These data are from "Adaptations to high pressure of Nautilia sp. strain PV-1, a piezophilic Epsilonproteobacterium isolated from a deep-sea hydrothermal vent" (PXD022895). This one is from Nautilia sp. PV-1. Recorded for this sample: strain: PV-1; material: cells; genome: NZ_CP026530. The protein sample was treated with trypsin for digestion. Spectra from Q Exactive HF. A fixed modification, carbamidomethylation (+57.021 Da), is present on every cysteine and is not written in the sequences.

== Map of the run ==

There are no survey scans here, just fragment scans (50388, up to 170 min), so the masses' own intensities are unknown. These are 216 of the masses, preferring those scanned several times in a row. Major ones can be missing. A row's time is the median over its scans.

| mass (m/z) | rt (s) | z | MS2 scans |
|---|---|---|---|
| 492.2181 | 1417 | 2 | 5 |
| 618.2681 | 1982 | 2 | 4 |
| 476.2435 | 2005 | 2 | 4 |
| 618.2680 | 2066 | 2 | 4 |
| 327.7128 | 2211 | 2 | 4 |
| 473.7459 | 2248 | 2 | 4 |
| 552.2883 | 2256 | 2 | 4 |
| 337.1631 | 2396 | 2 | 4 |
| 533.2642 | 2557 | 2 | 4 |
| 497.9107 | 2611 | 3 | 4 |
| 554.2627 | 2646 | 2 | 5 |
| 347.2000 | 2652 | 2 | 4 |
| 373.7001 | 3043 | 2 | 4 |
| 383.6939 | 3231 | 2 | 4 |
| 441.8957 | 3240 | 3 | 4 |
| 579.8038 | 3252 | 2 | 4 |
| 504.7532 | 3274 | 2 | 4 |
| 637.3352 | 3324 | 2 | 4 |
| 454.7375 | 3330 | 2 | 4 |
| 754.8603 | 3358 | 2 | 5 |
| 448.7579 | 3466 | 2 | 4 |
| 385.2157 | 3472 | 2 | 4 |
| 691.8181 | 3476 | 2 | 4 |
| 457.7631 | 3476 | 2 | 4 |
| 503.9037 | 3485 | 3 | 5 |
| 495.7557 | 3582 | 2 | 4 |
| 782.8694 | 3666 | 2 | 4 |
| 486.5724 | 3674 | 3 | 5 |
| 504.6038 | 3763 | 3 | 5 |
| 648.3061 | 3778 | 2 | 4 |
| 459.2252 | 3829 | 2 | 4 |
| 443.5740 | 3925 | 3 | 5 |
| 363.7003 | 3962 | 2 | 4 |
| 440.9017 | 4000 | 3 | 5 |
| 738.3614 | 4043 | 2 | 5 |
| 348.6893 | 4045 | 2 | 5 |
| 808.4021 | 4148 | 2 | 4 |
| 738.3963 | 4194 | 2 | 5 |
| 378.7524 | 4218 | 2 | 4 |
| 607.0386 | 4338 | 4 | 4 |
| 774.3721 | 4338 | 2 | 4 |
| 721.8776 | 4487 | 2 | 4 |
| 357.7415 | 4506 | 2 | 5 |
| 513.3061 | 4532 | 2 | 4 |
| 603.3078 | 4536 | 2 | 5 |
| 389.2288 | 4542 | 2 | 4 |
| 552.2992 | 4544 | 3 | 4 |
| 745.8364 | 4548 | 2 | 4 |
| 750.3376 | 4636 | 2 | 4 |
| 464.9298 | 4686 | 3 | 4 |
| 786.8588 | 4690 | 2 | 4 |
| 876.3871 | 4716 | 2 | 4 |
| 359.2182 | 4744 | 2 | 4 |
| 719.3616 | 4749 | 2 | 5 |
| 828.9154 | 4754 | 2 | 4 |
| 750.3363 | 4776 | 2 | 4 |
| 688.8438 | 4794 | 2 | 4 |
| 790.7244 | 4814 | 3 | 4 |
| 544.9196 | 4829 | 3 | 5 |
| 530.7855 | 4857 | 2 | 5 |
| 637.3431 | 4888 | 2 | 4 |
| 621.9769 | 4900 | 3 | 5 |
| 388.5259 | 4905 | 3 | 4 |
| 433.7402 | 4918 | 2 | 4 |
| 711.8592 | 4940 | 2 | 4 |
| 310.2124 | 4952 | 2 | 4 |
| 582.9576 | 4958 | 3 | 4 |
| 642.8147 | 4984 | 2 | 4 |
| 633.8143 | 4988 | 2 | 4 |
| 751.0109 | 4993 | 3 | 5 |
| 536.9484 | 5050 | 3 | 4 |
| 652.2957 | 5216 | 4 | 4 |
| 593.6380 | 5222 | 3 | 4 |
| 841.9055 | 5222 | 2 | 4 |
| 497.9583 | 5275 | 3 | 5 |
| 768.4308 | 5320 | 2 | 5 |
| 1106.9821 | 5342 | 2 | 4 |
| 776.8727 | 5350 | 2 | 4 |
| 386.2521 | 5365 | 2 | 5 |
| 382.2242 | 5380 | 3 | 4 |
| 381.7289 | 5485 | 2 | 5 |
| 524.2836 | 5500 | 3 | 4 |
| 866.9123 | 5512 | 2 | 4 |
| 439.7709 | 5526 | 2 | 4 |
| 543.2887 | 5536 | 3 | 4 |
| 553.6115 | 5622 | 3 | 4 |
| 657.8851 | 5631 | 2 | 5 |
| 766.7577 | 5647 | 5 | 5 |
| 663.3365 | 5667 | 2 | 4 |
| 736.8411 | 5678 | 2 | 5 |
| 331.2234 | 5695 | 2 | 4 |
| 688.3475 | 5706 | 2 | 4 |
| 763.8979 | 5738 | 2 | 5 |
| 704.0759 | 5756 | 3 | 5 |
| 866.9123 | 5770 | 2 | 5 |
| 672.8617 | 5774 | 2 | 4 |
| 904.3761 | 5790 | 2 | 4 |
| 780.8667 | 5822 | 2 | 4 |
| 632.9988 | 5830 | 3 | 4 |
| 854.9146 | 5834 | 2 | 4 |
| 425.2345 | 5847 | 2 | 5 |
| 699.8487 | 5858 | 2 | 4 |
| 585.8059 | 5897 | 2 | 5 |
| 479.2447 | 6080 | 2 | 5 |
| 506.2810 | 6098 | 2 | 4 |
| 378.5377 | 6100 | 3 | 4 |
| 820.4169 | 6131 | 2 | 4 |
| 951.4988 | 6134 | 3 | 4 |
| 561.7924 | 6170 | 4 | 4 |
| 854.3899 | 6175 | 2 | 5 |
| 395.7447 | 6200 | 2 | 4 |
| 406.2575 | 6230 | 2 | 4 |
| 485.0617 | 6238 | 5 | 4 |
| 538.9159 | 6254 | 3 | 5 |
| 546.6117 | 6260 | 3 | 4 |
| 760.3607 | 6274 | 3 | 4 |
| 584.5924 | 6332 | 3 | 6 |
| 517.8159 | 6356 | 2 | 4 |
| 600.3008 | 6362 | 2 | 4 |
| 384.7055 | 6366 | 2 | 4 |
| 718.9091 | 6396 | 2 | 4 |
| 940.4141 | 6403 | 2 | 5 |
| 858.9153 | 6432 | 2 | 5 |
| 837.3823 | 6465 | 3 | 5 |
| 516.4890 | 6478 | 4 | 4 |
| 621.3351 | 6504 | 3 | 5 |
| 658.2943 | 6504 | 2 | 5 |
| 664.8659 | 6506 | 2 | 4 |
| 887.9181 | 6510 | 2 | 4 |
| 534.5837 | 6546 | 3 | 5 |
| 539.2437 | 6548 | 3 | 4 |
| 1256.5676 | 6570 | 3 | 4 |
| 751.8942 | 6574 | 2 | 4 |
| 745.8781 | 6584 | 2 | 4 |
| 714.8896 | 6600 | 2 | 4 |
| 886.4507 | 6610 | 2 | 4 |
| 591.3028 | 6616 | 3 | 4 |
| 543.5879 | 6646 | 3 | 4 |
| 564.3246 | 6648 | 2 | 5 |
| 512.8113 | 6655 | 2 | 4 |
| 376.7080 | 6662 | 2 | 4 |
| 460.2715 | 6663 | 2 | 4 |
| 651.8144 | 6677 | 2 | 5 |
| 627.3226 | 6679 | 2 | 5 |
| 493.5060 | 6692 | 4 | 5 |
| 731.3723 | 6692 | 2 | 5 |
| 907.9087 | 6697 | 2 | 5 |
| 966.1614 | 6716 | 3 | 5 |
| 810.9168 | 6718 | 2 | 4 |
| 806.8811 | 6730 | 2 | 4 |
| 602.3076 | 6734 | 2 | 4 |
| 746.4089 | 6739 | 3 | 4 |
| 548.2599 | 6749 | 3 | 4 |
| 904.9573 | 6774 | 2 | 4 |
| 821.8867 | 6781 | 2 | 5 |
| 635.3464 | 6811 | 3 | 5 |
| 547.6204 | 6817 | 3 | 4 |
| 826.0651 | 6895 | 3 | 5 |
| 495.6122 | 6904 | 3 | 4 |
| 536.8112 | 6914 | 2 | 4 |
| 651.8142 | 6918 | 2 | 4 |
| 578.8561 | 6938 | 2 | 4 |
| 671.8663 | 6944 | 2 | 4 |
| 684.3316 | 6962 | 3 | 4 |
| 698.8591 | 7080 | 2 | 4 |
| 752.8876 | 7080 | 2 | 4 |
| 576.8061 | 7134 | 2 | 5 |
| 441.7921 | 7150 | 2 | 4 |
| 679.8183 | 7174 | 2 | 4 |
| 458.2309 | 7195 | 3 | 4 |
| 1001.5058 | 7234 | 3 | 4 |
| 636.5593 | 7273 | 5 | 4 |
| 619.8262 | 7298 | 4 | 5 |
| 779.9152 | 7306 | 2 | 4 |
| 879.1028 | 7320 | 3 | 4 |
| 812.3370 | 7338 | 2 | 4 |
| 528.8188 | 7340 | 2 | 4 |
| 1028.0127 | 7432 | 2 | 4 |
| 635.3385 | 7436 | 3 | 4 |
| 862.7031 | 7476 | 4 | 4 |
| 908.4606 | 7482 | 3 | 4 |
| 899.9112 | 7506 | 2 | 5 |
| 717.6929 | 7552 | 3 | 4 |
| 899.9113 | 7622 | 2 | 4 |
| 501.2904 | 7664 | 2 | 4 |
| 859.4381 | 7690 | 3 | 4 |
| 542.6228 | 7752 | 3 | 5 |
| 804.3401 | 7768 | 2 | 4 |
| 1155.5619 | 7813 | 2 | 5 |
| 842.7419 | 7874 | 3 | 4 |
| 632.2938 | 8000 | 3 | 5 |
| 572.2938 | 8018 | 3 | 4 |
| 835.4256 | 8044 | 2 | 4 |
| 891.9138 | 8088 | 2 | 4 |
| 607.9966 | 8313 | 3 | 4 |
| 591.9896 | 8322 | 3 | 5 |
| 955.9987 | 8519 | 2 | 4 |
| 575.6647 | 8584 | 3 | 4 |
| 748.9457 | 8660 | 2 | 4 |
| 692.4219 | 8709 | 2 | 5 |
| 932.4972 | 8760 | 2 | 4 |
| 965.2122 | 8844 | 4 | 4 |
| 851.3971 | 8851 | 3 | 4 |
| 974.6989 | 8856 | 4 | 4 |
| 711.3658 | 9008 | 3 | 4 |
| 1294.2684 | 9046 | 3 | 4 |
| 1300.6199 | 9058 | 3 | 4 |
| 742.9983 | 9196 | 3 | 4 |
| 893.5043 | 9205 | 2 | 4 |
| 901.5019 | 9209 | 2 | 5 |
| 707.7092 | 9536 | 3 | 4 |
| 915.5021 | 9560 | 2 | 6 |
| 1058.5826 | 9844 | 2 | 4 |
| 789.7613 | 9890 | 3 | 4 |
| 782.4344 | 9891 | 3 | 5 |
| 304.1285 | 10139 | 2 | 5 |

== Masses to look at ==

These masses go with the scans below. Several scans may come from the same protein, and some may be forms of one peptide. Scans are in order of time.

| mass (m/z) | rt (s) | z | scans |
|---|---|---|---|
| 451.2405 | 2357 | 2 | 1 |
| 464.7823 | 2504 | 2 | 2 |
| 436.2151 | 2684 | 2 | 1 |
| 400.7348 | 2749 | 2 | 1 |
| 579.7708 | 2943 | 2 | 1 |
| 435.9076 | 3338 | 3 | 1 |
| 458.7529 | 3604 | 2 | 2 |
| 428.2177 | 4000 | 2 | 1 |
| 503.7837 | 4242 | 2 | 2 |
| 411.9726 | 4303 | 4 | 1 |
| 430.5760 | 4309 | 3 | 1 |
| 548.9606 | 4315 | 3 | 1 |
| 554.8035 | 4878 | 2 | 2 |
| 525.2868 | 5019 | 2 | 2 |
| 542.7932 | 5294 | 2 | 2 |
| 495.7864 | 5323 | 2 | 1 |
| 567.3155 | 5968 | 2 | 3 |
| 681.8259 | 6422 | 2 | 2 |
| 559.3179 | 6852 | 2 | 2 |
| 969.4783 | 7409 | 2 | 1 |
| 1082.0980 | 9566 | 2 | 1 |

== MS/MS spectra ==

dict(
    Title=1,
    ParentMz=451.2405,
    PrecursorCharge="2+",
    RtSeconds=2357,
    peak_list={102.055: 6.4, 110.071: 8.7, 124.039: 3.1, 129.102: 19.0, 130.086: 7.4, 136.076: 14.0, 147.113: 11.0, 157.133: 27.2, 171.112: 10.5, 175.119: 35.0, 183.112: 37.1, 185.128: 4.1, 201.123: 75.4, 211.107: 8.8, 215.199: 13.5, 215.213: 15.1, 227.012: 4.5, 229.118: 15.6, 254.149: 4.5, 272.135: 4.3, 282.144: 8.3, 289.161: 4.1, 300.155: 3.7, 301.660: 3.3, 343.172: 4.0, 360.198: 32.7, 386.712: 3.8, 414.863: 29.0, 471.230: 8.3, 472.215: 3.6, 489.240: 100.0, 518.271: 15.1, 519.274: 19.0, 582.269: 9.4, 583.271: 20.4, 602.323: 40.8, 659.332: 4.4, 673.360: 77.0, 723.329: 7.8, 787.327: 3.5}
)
Hits:
* EVAIEANR (confident)
Annotated peaks:
175.119	y(1)
289.161	y(2)
360.198	y(3)
489.240	y(4)
602.323	y(5)
673.360	y(6)
229.118	b(2)
300.155	b(3)
272.135	y(2)-NH3
343.172	y(3)-NH3
471.230	y(4)-H2O
472.215	y(4)-NH3
211.107	b(2)-H2O
282.144	b(3)-H2O
102.055	a(1)
201.123	a(2)
157.133	int AI-CO
171.112	int VA
185.128	int AI

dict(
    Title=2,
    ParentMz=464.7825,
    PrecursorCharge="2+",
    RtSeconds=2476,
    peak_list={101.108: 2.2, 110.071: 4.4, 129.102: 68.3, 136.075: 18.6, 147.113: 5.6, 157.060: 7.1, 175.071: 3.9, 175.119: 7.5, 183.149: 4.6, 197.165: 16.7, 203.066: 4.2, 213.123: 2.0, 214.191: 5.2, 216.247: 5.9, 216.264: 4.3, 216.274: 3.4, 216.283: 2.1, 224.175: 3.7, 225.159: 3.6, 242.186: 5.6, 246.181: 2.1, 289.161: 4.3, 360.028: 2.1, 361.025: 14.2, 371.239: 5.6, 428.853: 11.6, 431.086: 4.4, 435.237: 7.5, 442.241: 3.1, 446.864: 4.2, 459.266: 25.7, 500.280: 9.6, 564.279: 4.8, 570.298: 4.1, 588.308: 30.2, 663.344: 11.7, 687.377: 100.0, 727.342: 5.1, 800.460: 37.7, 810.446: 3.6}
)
Hits:
* KIVEGLGGR (confident)
Annotated peaks:
175.119	y(1)
289.161	y(3)
459.266	y(5)
588.308	y(6)
687.377	y(7)
800.460	y(8)
242.186	b(2)
442.241	y(5)-NH3
570.298	y(6)-H2O
224.175	b(2)-H2O
225.159	b(2)-NH3
101.108	a(1)
214.191	a(2)

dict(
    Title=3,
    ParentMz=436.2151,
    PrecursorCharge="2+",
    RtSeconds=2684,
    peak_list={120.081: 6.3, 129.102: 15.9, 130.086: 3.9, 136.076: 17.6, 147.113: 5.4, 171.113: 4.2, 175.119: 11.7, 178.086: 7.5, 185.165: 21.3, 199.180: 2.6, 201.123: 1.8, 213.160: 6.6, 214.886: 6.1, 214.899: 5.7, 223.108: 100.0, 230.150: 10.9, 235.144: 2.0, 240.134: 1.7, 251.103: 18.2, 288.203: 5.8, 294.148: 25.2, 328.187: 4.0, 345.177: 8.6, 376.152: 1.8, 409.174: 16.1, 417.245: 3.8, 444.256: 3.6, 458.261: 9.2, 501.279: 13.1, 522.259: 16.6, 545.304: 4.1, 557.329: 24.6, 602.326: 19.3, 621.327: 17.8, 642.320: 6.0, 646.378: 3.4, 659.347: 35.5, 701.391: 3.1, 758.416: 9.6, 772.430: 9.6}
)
Hits:
* SYVIDM[Oxidation]K (confident)
Annotated peaks:
147.113	y(1)
294.148	y(2)
409.174	y(3)
522.259	y(4)
621.327	y(5)
251.103	b(2)
129.102	y(1)-H2O
130.086	y(1)-NH3
230.150	y(2)-CH4SO
345.177	y(3)-CH4SO
458.261	y(4)-CH4SO
557.329	y(5)-CH4SO
223.108	a(2)
185.165	int VI-CO
213.160	int VI
328.187	int VID
376.152	int IDM[Oxidation]
136.076	immonium Y

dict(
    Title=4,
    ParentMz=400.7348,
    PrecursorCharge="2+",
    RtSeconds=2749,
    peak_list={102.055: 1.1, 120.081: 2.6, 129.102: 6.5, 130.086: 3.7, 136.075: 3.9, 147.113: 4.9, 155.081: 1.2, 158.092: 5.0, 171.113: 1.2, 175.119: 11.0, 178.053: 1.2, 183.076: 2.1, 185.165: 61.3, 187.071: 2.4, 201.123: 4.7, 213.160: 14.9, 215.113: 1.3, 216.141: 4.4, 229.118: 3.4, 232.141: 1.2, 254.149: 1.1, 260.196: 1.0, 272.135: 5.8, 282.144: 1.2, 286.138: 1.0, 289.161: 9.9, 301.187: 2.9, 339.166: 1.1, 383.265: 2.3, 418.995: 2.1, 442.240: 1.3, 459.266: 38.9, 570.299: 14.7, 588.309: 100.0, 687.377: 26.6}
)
Against scan 2, the neutral mass is about 128.10 Da lighter. The peaks in common include scan 2's y(1), y(3), y(5), y(6) and y(7).
Hits:
* IVEGLGGR (confident)
Annotated peaks:
175.119	y(1)
232.141	y(2)
289.161	y(3)
459.266	y(5)
588.309	y(6)
687.377	y(7)
213.160	b(2)
158.092	y(1)-NH3
215.113	y(2)-NH3
272.135	y(3)-NH3
442.240	y(5)-NH3
570.299	y(6)-H2O
185.165	a(2)
171.113	int GL
187.071	int EG
201.123	int VE-CO
229.118	int VE
286.138	int VEG
102.055	immonium E

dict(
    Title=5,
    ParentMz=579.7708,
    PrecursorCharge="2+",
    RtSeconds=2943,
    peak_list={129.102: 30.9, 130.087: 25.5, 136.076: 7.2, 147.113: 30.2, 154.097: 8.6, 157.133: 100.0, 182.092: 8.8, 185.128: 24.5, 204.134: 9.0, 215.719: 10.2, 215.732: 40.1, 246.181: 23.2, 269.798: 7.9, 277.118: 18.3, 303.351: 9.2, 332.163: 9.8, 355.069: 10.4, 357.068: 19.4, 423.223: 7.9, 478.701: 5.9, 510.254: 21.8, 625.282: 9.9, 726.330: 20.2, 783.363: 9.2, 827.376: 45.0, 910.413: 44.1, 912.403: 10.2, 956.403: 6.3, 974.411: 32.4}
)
Hits:
* AIM[Oxidation]TTDSFEK (confident)
Annotated peaks:
147.113	y(1)
423.223	y(3)
510.254	y(4)
625.282	y(5)
726.330	y(6)
827.376	y(7)
974.411	y(8)
185.128	b(2)
332.163	b(3)
129.102	y(1)-H2O
130.087	y(1)-NH3
910.413	y(8)-CH4SO
956.403	y(8)-H2O
478.701	y(8)-H2O++
157.133	a(2)
277.118	int FE

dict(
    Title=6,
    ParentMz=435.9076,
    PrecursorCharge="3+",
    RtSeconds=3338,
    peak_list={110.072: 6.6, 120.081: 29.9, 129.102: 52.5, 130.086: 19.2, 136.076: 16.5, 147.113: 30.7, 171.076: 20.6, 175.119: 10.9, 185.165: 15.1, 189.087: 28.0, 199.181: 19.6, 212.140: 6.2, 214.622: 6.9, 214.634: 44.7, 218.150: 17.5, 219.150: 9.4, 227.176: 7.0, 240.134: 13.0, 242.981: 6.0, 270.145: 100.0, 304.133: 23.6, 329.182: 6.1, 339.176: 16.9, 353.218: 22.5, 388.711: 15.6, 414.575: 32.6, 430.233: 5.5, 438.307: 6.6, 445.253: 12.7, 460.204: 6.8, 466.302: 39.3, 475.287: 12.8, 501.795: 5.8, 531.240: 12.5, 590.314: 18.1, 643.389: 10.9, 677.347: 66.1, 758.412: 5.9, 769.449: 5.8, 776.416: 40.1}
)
Hits:
* M[Oxidation]GVLLVSDKEAK (confident)
Annotated peaks:
147.113	y(1)
218.150	y(2)
475.287	y(4)
590.314	y(5)
677.347	y(6)
339.176	y(6)++
776.416	y(7)
388.711	y(7)++
445.253	y(8)++
501.795	y(9)++
304.133	b(3)
129.102	y(1)-H2O
130.086	y(1)-NH3
329.182	y(3)-H2O
240.134	b(3)-CH4SO
353.218	b(4)-CH4SO
466.302	b(5)-CH4SO
414.575	precursor-CH4SO+++
430.233	precursor-NH3+++
460.204	int SDKE

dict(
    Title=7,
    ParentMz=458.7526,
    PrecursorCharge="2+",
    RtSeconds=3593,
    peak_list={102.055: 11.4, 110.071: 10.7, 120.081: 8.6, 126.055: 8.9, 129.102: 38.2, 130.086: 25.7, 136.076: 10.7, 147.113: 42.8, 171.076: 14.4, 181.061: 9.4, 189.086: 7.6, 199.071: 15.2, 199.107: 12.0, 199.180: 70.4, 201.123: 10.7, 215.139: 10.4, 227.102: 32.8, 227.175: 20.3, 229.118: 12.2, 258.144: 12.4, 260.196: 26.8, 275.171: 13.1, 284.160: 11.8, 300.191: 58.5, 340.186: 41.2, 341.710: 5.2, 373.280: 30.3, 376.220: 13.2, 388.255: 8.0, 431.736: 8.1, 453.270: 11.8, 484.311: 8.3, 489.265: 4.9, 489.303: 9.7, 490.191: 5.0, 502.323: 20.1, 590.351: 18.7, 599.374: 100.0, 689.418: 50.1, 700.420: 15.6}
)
Hits:
* ESTPELLK (confident)
Annotated peaks:
147.113	y(1)
260.196	y(2)
373.280	y(3)
502.323	y(4)
599.374	y(5)
300.191	y(5)++
700.420	y(6)
129.102	y(1)-H2O
130.086	y(1)-NH3
484.311	y(4)-H2O
341.710	y(6)-H2O++
199.071	b(2)-H2O
102.055	a(1)
189.086	a(2)
199.107	int TP
199.180	int LL-CO
227.102	int PE
227.175	int LL
340.186	int PEL
453.270	int PELL

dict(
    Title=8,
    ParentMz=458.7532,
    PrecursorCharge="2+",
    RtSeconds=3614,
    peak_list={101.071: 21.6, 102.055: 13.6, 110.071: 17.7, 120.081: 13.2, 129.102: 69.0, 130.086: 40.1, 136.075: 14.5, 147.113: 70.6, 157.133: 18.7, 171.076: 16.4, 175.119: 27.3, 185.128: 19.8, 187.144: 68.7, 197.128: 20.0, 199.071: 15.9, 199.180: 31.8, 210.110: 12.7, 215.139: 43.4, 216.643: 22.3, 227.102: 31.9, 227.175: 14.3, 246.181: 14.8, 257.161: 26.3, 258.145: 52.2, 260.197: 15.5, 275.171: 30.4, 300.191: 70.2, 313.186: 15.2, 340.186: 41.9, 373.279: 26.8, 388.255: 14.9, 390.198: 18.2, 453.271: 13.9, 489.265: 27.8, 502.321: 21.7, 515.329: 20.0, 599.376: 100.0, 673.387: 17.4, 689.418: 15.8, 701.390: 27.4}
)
Same precursor as scan 7 and at about the same time. Shared peaks include scan 7's y(1), y(2), y(3), y(4), y(5) and y(5)++.
Hits:
* ESTPELLK (confident)
Annotated peaks:
147.113	y(1)
260.197	y(2)
373.279	y(3)
502.321	y(4)
599.376	y(5)
300.191	y(5)++
129.102	y(1)-H2O
130.086	y(1)-NH3
199.071	b(2)-H2O
102.055	a(1)
340.186	int PEL
453.271	int PELL

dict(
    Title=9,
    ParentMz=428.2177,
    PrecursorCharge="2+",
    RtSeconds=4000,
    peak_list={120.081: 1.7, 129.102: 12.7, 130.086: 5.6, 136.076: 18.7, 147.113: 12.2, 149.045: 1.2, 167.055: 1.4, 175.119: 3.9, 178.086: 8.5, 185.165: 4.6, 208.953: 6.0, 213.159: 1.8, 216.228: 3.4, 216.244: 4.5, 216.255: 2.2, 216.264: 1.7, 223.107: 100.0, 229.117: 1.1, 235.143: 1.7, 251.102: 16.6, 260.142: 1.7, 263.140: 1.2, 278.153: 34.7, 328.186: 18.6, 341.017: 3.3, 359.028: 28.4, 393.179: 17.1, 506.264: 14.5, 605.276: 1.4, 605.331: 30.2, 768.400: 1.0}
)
Against scan 3, the neutral mass is about 15.99 Da lighter. Recurring here: that scan's b(2) and y(1). Moved by the same mass: that scan's y(2) to 278.153, y(3) to 393.179, y(4) to 506.264, y(5) to 605.331.
Hits:
* SYVIDMK (confident)
Annotated peaks:
147.113	y(1)
278.153	y(2)
393.179	y(3)
506.264	y(4)
605.331	y(5)
768.400	y(6)
251.102	b(2)
129.102	y(1)-H2O
130.086	y(1)-NH3
260.142	y(2)-H2O
223.107	a(2)
185.165	int VI-CO
213.159	int VI
229.117	int ID
235.143	int YV-CO
263.140	int YV
328.186	int VID
136.076	immonium Y

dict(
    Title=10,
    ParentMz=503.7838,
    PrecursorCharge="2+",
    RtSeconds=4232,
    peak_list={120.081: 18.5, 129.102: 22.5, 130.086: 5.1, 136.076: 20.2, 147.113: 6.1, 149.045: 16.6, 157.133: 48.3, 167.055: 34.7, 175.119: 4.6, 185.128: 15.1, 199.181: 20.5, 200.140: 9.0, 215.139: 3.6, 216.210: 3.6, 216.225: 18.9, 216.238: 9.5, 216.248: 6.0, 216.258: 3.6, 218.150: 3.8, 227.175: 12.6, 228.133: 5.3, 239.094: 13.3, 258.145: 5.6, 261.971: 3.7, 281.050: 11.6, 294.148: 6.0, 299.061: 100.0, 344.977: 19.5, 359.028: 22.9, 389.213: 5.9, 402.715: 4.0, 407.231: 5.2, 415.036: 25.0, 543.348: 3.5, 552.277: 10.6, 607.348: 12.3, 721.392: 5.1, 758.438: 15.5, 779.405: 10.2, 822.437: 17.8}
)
Hits:
* ALTNSLLM[Oxidation]K (confident)
Annotated peaks:
147.113	y(1)
294.148	y(2)
407.231	y(3)
607.348	y(5)
721.392	y(6)
822.437	y(7)
185.128	b(2)
129.102	y(1)-H2O
130.086	y(1)-NH3
543.348	y(5)-CH4SO
758.438	y(7)-CH4SO
402.715	y(7)-H2O++
157.133	a(2)

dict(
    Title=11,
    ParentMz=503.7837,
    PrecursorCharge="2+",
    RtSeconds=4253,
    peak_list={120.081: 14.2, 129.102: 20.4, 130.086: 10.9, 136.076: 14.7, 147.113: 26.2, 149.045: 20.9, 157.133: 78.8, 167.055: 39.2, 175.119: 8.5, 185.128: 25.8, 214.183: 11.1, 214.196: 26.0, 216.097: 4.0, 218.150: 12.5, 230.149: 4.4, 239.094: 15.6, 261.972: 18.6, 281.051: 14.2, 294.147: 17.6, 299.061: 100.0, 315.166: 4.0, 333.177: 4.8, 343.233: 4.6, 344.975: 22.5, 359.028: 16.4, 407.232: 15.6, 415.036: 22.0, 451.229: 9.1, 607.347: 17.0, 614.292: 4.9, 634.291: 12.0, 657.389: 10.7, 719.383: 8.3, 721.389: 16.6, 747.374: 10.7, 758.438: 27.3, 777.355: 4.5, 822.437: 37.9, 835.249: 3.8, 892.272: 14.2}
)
Same precursor as scan 10 and at about the same time. Recurring here: scan 10's b(2), y(1), y(2), y(3), y(5), y(6) and y(7).
Hits:
* ALTNSLLM[Oxidation]K (confident)
Annotated peaks:
147.113	y(1)
294.147	y(2)
407.232	y(3)
607.347	y(5)
721.389	y(6)
822.437	y(7)
185.128	b(2)
129.102	y(1)-H2O
130.086	y(1)-NH3
230.149	y(2)-CH4SO
343.233	y(3)-CH4SO
657.389	y(6)-CH4SO
758.438	y(7)-CH4SO
157.133	a(2)
315.166	int NSL

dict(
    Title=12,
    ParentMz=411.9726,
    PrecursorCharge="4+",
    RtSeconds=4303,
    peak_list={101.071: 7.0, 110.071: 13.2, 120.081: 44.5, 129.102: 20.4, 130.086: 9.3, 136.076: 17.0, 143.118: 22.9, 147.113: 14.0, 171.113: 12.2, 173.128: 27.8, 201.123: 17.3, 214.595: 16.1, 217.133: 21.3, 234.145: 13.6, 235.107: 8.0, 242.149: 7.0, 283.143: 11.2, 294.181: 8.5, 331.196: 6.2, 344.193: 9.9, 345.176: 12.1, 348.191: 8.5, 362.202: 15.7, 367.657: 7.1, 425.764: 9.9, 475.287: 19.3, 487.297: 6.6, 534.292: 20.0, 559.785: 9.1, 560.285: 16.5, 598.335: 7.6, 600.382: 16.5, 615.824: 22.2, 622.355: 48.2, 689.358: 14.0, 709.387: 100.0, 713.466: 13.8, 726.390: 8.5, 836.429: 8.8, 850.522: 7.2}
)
Hits:
* VAPFYGCHIIRPSK (confident)
Annotated peaks:
147.113	y(1)
234.145	y(2)
331.196	y(3)
487.297	y(4)
600.382	y(5)
713.466	y(6)
850.522	y(7)
425.764	y(7)++
534.292	y(9)++
615.824	y(10)++
689.358	y(11)++
171.113	b(2)
129.102	y(1)-H2O
130.086	y(1)-NH3
560.285	b(5)-H2O
143.118	a(2)
110.071	immonium H
120.081	immonium F
136.076	immonium Y

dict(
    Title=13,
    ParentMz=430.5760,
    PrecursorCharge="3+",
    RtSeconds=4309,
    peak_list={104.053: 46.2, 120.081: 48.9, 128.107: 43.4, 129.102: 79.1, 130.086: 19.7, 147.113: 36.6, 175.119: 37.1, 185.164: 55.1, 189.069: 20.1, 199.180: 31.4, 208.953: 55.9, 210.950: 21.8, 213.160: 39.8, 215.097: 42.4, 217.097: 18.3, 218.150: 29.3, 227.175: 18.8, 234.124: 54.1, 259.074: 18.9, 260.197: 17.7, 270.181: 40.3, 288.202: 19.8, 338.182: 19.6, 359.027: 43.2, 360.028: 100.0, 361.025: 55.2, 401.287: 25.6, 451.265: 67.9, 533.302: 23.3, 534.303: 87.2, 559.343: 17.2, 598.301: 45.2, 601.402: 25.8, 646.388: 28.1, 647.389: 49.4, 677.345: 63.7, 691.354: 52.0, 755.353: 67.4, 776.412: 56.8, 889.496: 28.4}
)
Relative to scan 6, the neutral mass is about 15.99 Da lighter. Shared peaks include scan 6's y(1), y(2), y(6) and y(7).
Hits:
* MGVLLVSDKEAK (confident)
Annotated peaks:
147.113	y(1)
218.150	y(2)
677.345	y(6)
776.412	y(7)
889.496	y(8)
189.069	b(2)
129.102	y(1)-H2O
130.086	y(1)-NH3
104.053	immonium M

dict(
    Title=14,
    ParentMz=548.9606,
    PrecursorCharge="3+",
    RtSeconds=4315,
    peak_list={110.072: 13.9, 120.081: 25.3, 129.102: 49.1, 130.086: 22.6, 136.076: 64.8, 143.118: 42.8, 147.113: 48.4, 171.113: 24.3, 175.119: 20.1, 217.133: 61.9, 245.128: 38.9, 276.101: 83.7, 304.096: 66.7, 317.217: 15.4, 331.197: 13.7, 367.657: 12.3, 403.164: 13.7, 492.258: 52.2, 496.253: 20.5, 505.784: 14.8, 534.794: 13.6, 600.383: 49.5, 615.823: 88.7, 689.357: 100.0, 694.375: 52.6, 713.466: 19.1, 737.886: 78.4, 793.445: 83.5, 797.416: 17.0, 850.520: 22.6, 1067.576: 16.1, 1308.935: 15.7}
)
The same neutral mass as scan 12, in a different charge state and at about the same time. Recurring here: scan 12's b(2), y(1), y(3), y(5), y(6), y(7), y(10)++ and y(11)++.
Hits:
* VAPFYGCHIIRPSK (confident)
Annotated peaks:
147.113	y(1)
331.197	y(3)
600.383	y(5)
713.466	y(6)
850.520	y(7)
505.784	y(8)++
1067.576	y(9)
615.823	y(10)++
689.357	y(11)++
737.886	y(12)++
492.258	y(12)+++
171.113	b(2)
129.102	y(1)-H2O
130.086	y(1)-NH3
143.118	a(2)
217.133	int PF-CO
245.128	int PF
110.072	immonium H
120.081	immonium F
136.076	immonium Y

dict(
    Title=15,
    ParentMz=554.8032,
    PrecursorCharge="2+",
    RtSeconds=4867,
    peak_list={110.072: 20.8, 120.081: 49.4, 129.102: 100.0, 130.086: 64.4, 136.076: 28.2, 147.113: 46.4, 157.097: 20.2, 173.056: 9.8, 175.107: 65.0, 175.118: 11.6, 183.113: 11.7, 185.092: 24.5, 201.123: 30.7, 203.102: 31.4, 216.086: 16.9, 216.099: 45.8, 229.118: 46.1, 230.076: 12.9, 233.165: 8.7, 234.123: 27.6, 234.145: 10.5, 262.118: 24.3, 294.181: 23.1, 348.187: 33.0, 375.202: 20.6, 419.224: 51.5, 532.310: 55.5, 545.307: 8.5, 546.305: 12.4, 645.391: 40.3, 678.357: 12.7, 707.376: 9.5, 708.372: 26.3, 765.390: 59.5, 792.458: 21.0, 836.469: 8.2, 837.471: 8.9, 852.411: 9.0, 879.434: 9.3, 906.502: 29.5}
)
Hits:
* TTNFLLANSK (confident)
Annotated peaks:
147.113	y(1)
234.145	y(2)
348.187	y(3)
419.224	y(4)
532.310	y(5)
645.391	y(6)
792.458	y(7)
906.502	y(8)
203.102	b(2)
129.102	y(1)-H2O
130.086	y(1)-NH3
185.092	b(2)-H2O
175.107	a(2)
216.099	int TN
234.123	int NF-CO
262.118	int NF
375.202	int NFL
120.081	immonium F

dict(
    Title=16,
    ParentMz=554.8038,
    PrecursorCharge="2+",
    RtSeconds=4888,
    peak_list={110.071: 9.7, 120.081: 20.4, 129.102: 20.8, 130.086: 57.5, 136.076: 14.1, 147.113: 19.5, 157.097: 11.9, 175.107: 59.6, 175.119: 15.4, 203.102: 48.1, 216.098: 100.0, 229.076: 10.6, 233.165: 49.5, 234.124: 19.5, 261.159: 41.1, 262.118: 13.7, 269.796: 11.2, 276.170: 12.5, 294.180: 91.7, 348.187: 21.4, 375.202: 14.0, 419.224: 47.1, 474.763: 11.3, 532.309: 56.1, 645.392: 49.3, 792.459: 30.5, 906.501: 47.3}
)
Same precursor as scan 15 and at about the same time. Recurring here: that scan's b(2), y(1), y(3), y(4), y(5), y(6), y(7) and y(8).
Hits:
* TTNFLLANSK (confident)
Annotated peaks:
147.113	y(1)
348.187	y(3)
419.224	y(4)
532.309	y(5)
645.392	y(6)
792.459	y(7)
906.501	y(8)
203.102	b(2)
129.102	y(1)-H2O
130.086	y(1)-NH3
175.107	a(2)
216.098	int TN
233.165	int FL-CO
234.124	int NF-CO
261.159	int FL
262.118	int NF
375.202	int NFL
120.081	immonium F

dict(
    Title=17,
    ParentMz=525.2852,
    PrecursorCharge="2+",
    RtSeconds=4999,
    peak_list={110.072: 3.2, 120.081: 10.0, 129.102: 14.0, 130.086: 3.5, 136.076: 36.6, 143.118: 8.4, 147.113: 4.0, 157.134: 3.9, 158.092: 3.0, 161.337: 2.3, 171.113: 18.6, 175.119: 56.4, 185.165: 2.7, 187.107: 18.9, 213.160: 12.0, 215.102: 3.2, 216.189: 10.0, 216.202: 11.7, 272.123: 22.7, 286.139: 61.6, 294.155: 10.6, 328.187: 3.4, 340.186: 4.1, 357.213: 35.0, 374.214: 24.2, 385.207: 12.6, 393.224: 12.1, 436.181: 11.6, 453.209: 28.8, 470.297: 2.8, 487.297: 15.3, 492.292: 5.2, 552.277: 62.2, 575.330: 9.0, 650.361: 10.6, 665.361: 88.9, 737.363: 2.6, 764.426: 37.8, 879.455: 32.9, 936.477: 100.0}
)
Hits:
* IGDVLVYDR (confident)
Annotated peaks:
175.119	y(1)
453.209	y(3)
552.277	y(4)
665.361	y(5)
764.426	y(6)
879.455	y(7)
936.477	y(8)
171.113	b(2)
286.139	b(3)
385.207	b(4)
158.092	y(1)-NH3
436.181	y(3)-NH3
143.118	a(2)
357.213	a(4)
185.165	int VL-CO
187.107	int DV-CO
213.160	int VL
215.102	int DV
272.123	int GDV
328.187	int DVL
136.076	immonium Y

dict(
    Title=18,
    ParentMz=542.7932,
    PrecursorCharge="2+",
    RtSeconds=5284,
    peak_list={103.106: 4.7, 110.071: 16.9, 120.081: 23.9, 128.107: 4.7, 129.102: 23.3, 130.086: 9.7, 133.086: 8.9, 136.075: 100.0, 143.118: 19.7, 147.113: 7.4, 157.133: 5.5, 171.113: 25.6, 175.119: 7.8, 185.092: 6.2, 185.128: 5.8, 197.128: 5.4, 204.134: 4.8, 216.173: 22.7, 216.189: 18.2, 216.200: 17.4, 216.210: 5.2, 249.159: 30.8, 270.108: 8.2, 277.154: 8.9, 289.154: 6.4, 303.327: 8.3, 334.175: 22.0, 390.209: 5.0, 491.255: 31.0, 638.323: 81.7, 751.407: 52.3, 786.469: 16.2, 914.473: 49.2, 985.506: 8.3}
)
Hits:
* VAYLFTTNR (confident)
Annotated peaks:
175.119	y(1)
390.209	y(3)
491.255	y(4)
638.323	y(5)
751.407	y(6)
914.473	y(7)
985.506	y(8)
171.113	b(2)
334.175	b(3)
143.118	a(2)
249.159	int YL-CO
277.154	int YL
120.081	immonium F
136.075	immonium Y

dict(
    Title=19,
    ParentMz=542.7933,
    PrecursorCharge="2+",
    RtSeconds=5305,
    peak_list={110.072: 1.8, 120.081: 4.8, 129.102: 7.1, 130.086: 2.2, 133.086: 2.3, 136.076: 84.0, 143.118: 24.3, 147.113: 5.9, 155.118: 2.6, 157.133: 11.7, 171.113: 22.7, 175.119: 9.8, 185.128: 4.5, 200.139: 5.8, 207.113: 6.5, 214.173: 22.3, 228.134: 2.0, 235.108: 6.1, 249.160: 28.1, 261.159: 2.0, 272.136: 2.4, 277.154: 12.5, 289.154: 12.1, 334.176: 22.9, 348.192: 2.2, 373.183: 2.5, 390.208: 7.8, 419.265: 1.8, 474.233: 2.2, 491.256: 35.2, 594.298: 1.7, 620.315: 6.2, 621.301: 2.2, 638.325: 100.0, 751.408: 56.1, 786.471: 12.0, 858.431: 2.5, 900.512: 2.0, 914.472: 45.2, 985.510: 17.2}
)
The same precursor as scan 18 and at about the same time. Recurring here: that scan's b(3), y(1), y(3), y(4), y(5), y(6), y(7) and y(8).
Hits:
* VAYLFTTNR (confident)
Annotated peaks:
175.119	y(1)
390.208	y(3)
491.256	y(4)
638.325	y(5)
751.408	y(6)
914.472	y(7)
985.510	y(8)
171.113	b(2)
334.176	b(3)
272.136	y(2)-NH3
373.183	y(3)-NH3
474.233	y(4)-NH3
620.315	y(5)-H2O
621.301	y(5)-NH3
143.118	a(2)
207.113	int AY-CO
235.108	int AY
249.160	int YL-CO
261.159	int LF
277.154	int YL
348.192	int AYL
120.081	immonium F
136.076	immonium Y

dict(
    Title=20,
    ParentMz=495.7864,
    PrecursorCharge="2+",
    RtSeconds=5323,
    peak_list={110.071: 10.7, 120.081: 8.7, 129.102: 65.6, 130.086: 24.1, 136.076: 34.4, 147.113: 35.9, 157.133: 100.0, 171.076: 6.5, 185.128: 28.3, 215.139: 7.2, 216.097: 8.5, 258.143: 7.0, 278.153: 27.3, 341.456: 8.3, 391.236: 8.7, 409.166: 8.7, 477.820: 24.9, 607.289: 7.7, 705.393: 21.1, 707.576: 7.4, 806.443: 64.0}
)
Relative to scan 11, the neutral mass is about 15.99 Da lighter. The peaks in common include that scan's b(2) and y(1). Shifted by that mass: that scan's y(2) to 278.153, y(3) to 391.236, y(6) to 705.393, y(7) to 806.443.
Hits:
* ALTNSLLMK (confident)
Annotated peaks:
147.113	y(1)
278.153	y(2)
391.236	y(3)
705.393	y(6)
806.443	y(7)
185.128	b(2)
129.102	y(1)-H2O
130.086	y(1)-NH3
157.133	a(2)
215.139	int LT
216.097	int TN

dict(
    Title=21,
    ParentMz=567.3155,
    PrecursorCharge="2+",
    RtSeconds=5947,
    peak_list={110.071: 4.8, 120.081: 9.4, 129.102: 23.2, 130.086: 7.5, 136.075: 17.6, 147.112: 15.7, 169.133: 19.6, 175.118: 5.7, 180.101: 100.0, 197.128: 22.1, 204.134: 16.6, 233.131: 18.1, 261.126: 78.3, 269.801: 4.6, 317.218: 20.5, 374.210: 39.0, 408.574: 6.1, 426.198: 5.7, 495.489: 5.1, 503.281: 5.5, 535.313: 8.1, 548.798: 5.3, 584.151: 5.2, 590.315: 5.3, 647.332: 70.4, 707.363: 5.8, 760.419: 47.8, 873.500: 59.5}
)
Hits:
* IM[Oxidation]LLGSGELGK (confident)
Annotated peaks:
147.112	y(1)
204.134	y(2)
317.218	y(3)
503.281	y(5)
590.315	y(6)
647.332	y(7)
760.419	y(8)
873.500	y(9)
261.126	b(2)
374.210	b(3)
129.102	y(1)-H2O
130.086	y(1)-NH3
197.128	b(2)-CH4SO
233.131	a(2)
535.313	precursor-CH4SO++

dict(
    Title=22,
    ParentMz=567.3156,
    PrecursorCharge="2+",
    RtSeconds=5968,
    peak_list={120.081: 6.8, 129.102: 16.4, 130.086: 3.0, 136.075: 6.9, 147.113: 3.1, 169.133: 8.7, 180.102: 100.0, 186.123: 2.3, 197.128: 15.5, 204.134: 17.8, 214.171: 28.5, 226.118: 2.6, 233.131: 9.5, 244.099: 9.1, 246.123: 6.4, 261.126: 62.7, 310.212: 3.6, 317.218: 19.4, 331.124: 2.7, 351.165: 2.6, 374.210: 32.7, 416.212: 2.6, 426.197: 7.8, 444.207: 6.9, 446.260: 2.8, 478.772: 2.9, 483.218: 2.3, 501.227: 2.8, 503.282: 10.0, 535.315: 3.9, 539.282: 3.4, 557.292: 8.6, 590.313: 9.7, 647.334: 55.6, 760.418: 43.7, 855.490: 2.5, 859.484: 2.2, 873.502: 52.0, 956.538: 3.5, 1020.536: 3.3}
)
The same precursor as scan 21 and at about the same time. The peaks in common include scan 21's y(1), y(2), y(3), y(5), y(6), y(7), y(8) and y(9).
Hits:
* IM[Oxidation]LLGSGELGK (confident)
Annotated peaks:
147.113	y(1)
204.134	y(2)
317.218	y(3)
446.260	y(4)
503.282	y(5)
590.313	y(6)
647.334	y(7)
760.418	y(8)
873.502	y(9)
1020.536	y(10)
261.126	b(2)
374.210	b(3)
129.102	y(1)-H2O
130.086	y(1)-NH3
186.123	y(2)-H2O
855.490	y(9)-H2O
956.538	y(10)-CH4SO
197.128	b(2)-CH4SO
310.212	b(3)-CH4SO
233.131	a(2)
535.315	precursor-CH4SO++
331.124	int GSGE

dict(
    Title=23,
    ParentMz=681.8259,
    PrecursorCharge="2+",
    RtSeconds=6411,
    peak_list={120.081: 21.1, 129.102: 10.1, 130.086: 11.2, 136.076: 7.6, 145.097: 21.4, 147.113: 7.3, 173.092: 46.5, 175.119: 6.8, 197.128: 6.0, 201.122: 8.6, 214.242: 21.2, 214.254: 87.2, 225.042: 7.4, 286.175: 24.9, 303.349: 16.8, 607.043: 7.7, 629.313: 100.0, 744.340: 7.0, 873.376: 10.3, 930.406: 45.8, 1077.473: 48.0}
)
Hits:
* TAIFGEDPNWGR (confident)
Annotated peaks:
175.119	y(1)
629.313	y(5)
744.340	y(6)
873.376	y(7)
930.406	y(8)
1077.473	y(9)
173.092	b(2)
286.175	b(3)
145.097	a(2)
120.081	immonium F

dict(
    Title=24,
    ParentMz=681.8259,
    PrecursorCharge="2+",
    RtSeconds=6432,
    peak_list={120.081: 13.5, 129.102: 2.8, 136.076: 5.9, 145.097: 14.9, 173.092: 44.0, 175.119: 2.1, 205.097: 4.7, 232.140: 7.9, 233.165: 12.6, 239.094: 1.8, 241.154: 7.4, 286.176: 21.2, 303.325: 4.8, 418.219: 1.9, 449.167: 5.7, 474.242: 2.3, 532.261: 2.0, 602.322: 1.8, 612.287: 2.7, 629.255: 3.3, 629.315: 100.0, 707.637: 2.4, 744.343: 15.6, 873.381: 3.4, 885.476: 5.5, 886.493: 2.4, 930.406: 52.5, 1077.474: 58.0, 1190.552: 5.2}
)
The same precursor as scan 23 and at about the same time. Recurring here: that scan's b(2), b(3), y(1), y(5), y(6), y(7), y(8) and y(9).
Hits:
* TAIFGEDPNWGR (confident)
Annotated peaks:
175.119	y(1)
232.140	y(2)
418.219	y(3)
532.261	y(4)
629.315	y(5)
744.343	y(6)
873.381	y(7)
930.406	y(8)
1077.474	y(9)
1190.552	y(10)
173.092	b(2)
286.176	b(3)
612.287	y(5)-NH3
145.097	a(2)
205.097	int FG
449.167	int FGED
120.081	immonium F

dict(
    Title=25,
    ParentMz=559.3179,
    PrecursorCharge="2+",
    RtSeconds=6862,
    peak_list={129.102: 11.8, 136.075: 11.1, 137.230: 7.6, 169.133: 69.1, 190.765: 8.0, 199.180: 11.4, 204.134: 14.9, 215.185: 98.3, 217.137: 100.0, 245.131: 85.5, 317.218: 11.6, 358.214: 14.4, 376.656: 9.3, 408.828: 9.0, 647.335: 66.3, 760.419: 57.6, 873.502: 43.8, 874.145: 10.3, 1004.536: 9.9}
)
Against scan 21, this peptide measures about 16.00 Da lighter. Recurring here: that scan's y(2), y(3), y(7), y(8) and y(9). Shifted by that mass: that scan's b(2) to 245.131, b(3) to 358.214.
Hits:
* IMLLGSGELGK (confident)
Annotated peaks:
204.134	y(2)
317.218	y(3)
647.335	y(7)
760.419	y(8)
873.502	y(9)
1004.536	y(10)
245.131	b(2)
358.214	b(3)
129.102	y(1)-H2O
217.137	a(2)

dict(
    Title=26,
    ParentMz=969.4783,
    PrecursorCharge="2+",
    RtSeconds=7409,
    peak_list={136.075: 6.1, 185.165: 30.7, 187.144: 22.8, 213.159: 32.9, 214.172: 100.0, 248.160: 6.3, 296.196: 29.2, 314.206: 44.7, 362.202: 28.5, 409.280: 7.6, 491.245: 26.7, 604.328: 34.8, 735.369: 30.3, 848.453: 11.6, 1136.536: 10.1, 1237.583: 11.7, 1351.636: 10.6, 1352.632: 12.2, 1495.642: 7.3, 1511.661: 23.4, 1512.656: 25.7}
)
Hits:
* LVTLCNTCQLMLENTK (confident)
Annotated peaks:
248.160	y(2)
362.202	y(3)
491.245	y(4)
604.328	y(5)
735.369	y(6)
848.453	y(7)
1136.536	y(9)
1237.583	y(10)
1351.636	y(11)
1511.661	y(12)
213.159	b(2)
314.206	b(3)
296.196	b(3)-H2O
409.280	b(4)-H2O
185.165	a(2)
1352.632	y(11) iso1
1512.656	y(12) iso1

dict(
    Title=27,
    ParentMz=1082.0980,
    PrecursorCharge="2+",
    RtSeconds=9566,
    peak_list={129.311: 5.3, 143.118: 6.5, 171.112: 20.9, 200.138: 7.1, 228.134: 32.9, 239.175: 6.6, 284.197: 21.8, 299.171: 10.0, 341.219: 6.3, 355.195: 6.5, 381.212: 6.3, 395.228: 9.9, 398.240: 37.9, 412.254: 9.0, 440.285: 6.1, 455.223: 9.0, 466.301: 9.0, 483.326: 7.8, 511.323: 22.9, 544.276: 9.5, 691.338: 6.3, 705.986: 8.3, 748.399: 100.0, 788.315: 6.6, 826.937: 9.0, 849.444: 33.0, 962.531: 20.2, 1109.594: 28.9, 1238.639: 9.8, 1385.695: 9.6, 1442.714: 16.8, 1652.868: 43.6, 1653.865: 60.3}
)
Hits:
* AVLNLPLGFEFLTPGASAAFK (confident)
Annotated peaks:
748.399	y(8)
849.444	y(9)
962.531	y(10)
1109.594	y(11)
1238.639	y(12)
1385.695	y(13)
1652.868	y(16)
826.937	y(16)++
171.112	b(2)
284.197	b(3)
398.240	b(4)
511.323	b(5)
381.212	b(4)-NH3
143.118	a(2)
483.326	a(5)
200.138	int LN-CO
228.134	int LN
341.219	int LNL
440.285	int VLNL
455.223	int PGASAA
544.276	int PLGFE
1653.865	y(16) iso1

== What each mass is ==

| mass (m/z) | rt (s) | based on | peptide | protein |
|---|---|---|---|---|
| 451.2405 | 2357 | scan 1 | EVAIEANR | purT |
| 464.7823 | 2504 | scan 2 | KIVEGLGGR | purT |
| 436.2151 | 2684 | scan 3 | SYVIDM[Oxidation]K | purT |
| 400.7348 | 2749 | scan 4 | IVEGLGGR | purT |
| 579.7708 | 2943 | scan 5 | AIM[Oxidation]TTDSFEK | argJ |
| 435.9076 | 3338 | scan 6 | M[Oxidation]GVLLVSDKEAK | purT |
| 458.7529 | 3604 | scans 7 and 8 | ESTPELLK | CoB--CoM heterodisulfide reductase subunit B (B9L9Z2) |
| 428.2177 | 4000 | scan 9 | SYVIDMK | purT |
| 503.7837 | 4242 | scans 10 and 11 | ALTNSLLM[Oxidation]K | argJ |
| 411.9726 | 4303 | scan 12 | VAPFYGCHIIRPSK | CoB--CoM heterodisulfide reductase subunit B (B9L9Z2) |
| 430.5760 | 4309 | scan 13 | MGVLLVSDKEAK | purT |
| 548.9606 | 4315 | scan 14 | VAPFYGCHIIRPSK | CoB--CoM heterodisulfide reductase subunit B (B9L9Z2) |
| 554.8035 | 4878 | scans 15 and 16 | TTNFLLANSK | argJ |
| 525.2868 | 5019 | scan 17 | IGDVLVYDR | argJ |
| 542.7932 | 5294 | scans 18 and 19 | VAYLFTTNR | argJ |
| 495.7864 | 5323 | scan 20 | ALTNSLLMK | argJ |
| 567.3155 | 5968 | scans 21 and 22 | IM[Oxidation]LLGSGELGK | purT |
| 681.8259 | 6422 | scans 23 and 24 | TAIFGEDPNWGR | argJ |
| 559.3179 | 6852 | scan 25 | IMLLGSGELGK | purT |
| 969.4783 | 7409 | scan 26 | LVTLCNTCQLMLENTK | CoB--CoM heterodisulfide reductase subunit B (B9L9Z2) |
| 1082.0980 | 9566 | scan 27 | AVLNLPLGFEFLTPGASAAFK | purT |

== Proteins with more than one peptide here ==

- Scans 1, 2, 3, 4, 6, 9, 13, 21, 22, 25 and 27: 7 peptides of Formate-dependent phosphoribosylglycinamide formyltransferase (purT, B9L865, Nautilia profundicola). These scans cover residues 14-32, 55-61, 252-260, 305-325 and 362-373 of its 389 residues.
- Scans 5, 10, 11, 15, 16, 17, 18, 19, 20, 23 and 24: 6 peptides of Arginine biosynthesis bifunctional protein ArgJ (argJ, B9L6H9, Nautilia profundicola). These scans cover residues 47-55, 71-80, 147-156, 290-310 and 331-339 of its 394 residues.
- Scans 7, 8, 12, 14 and 26: 3 peptides of CoB--CoM heterodisulfide reductase subunit B (NAMH_1051, B9L9Z2, Nautilia profundicola). These scans cover residues 13-20, 73-88 and 146-159 of its 287 residues.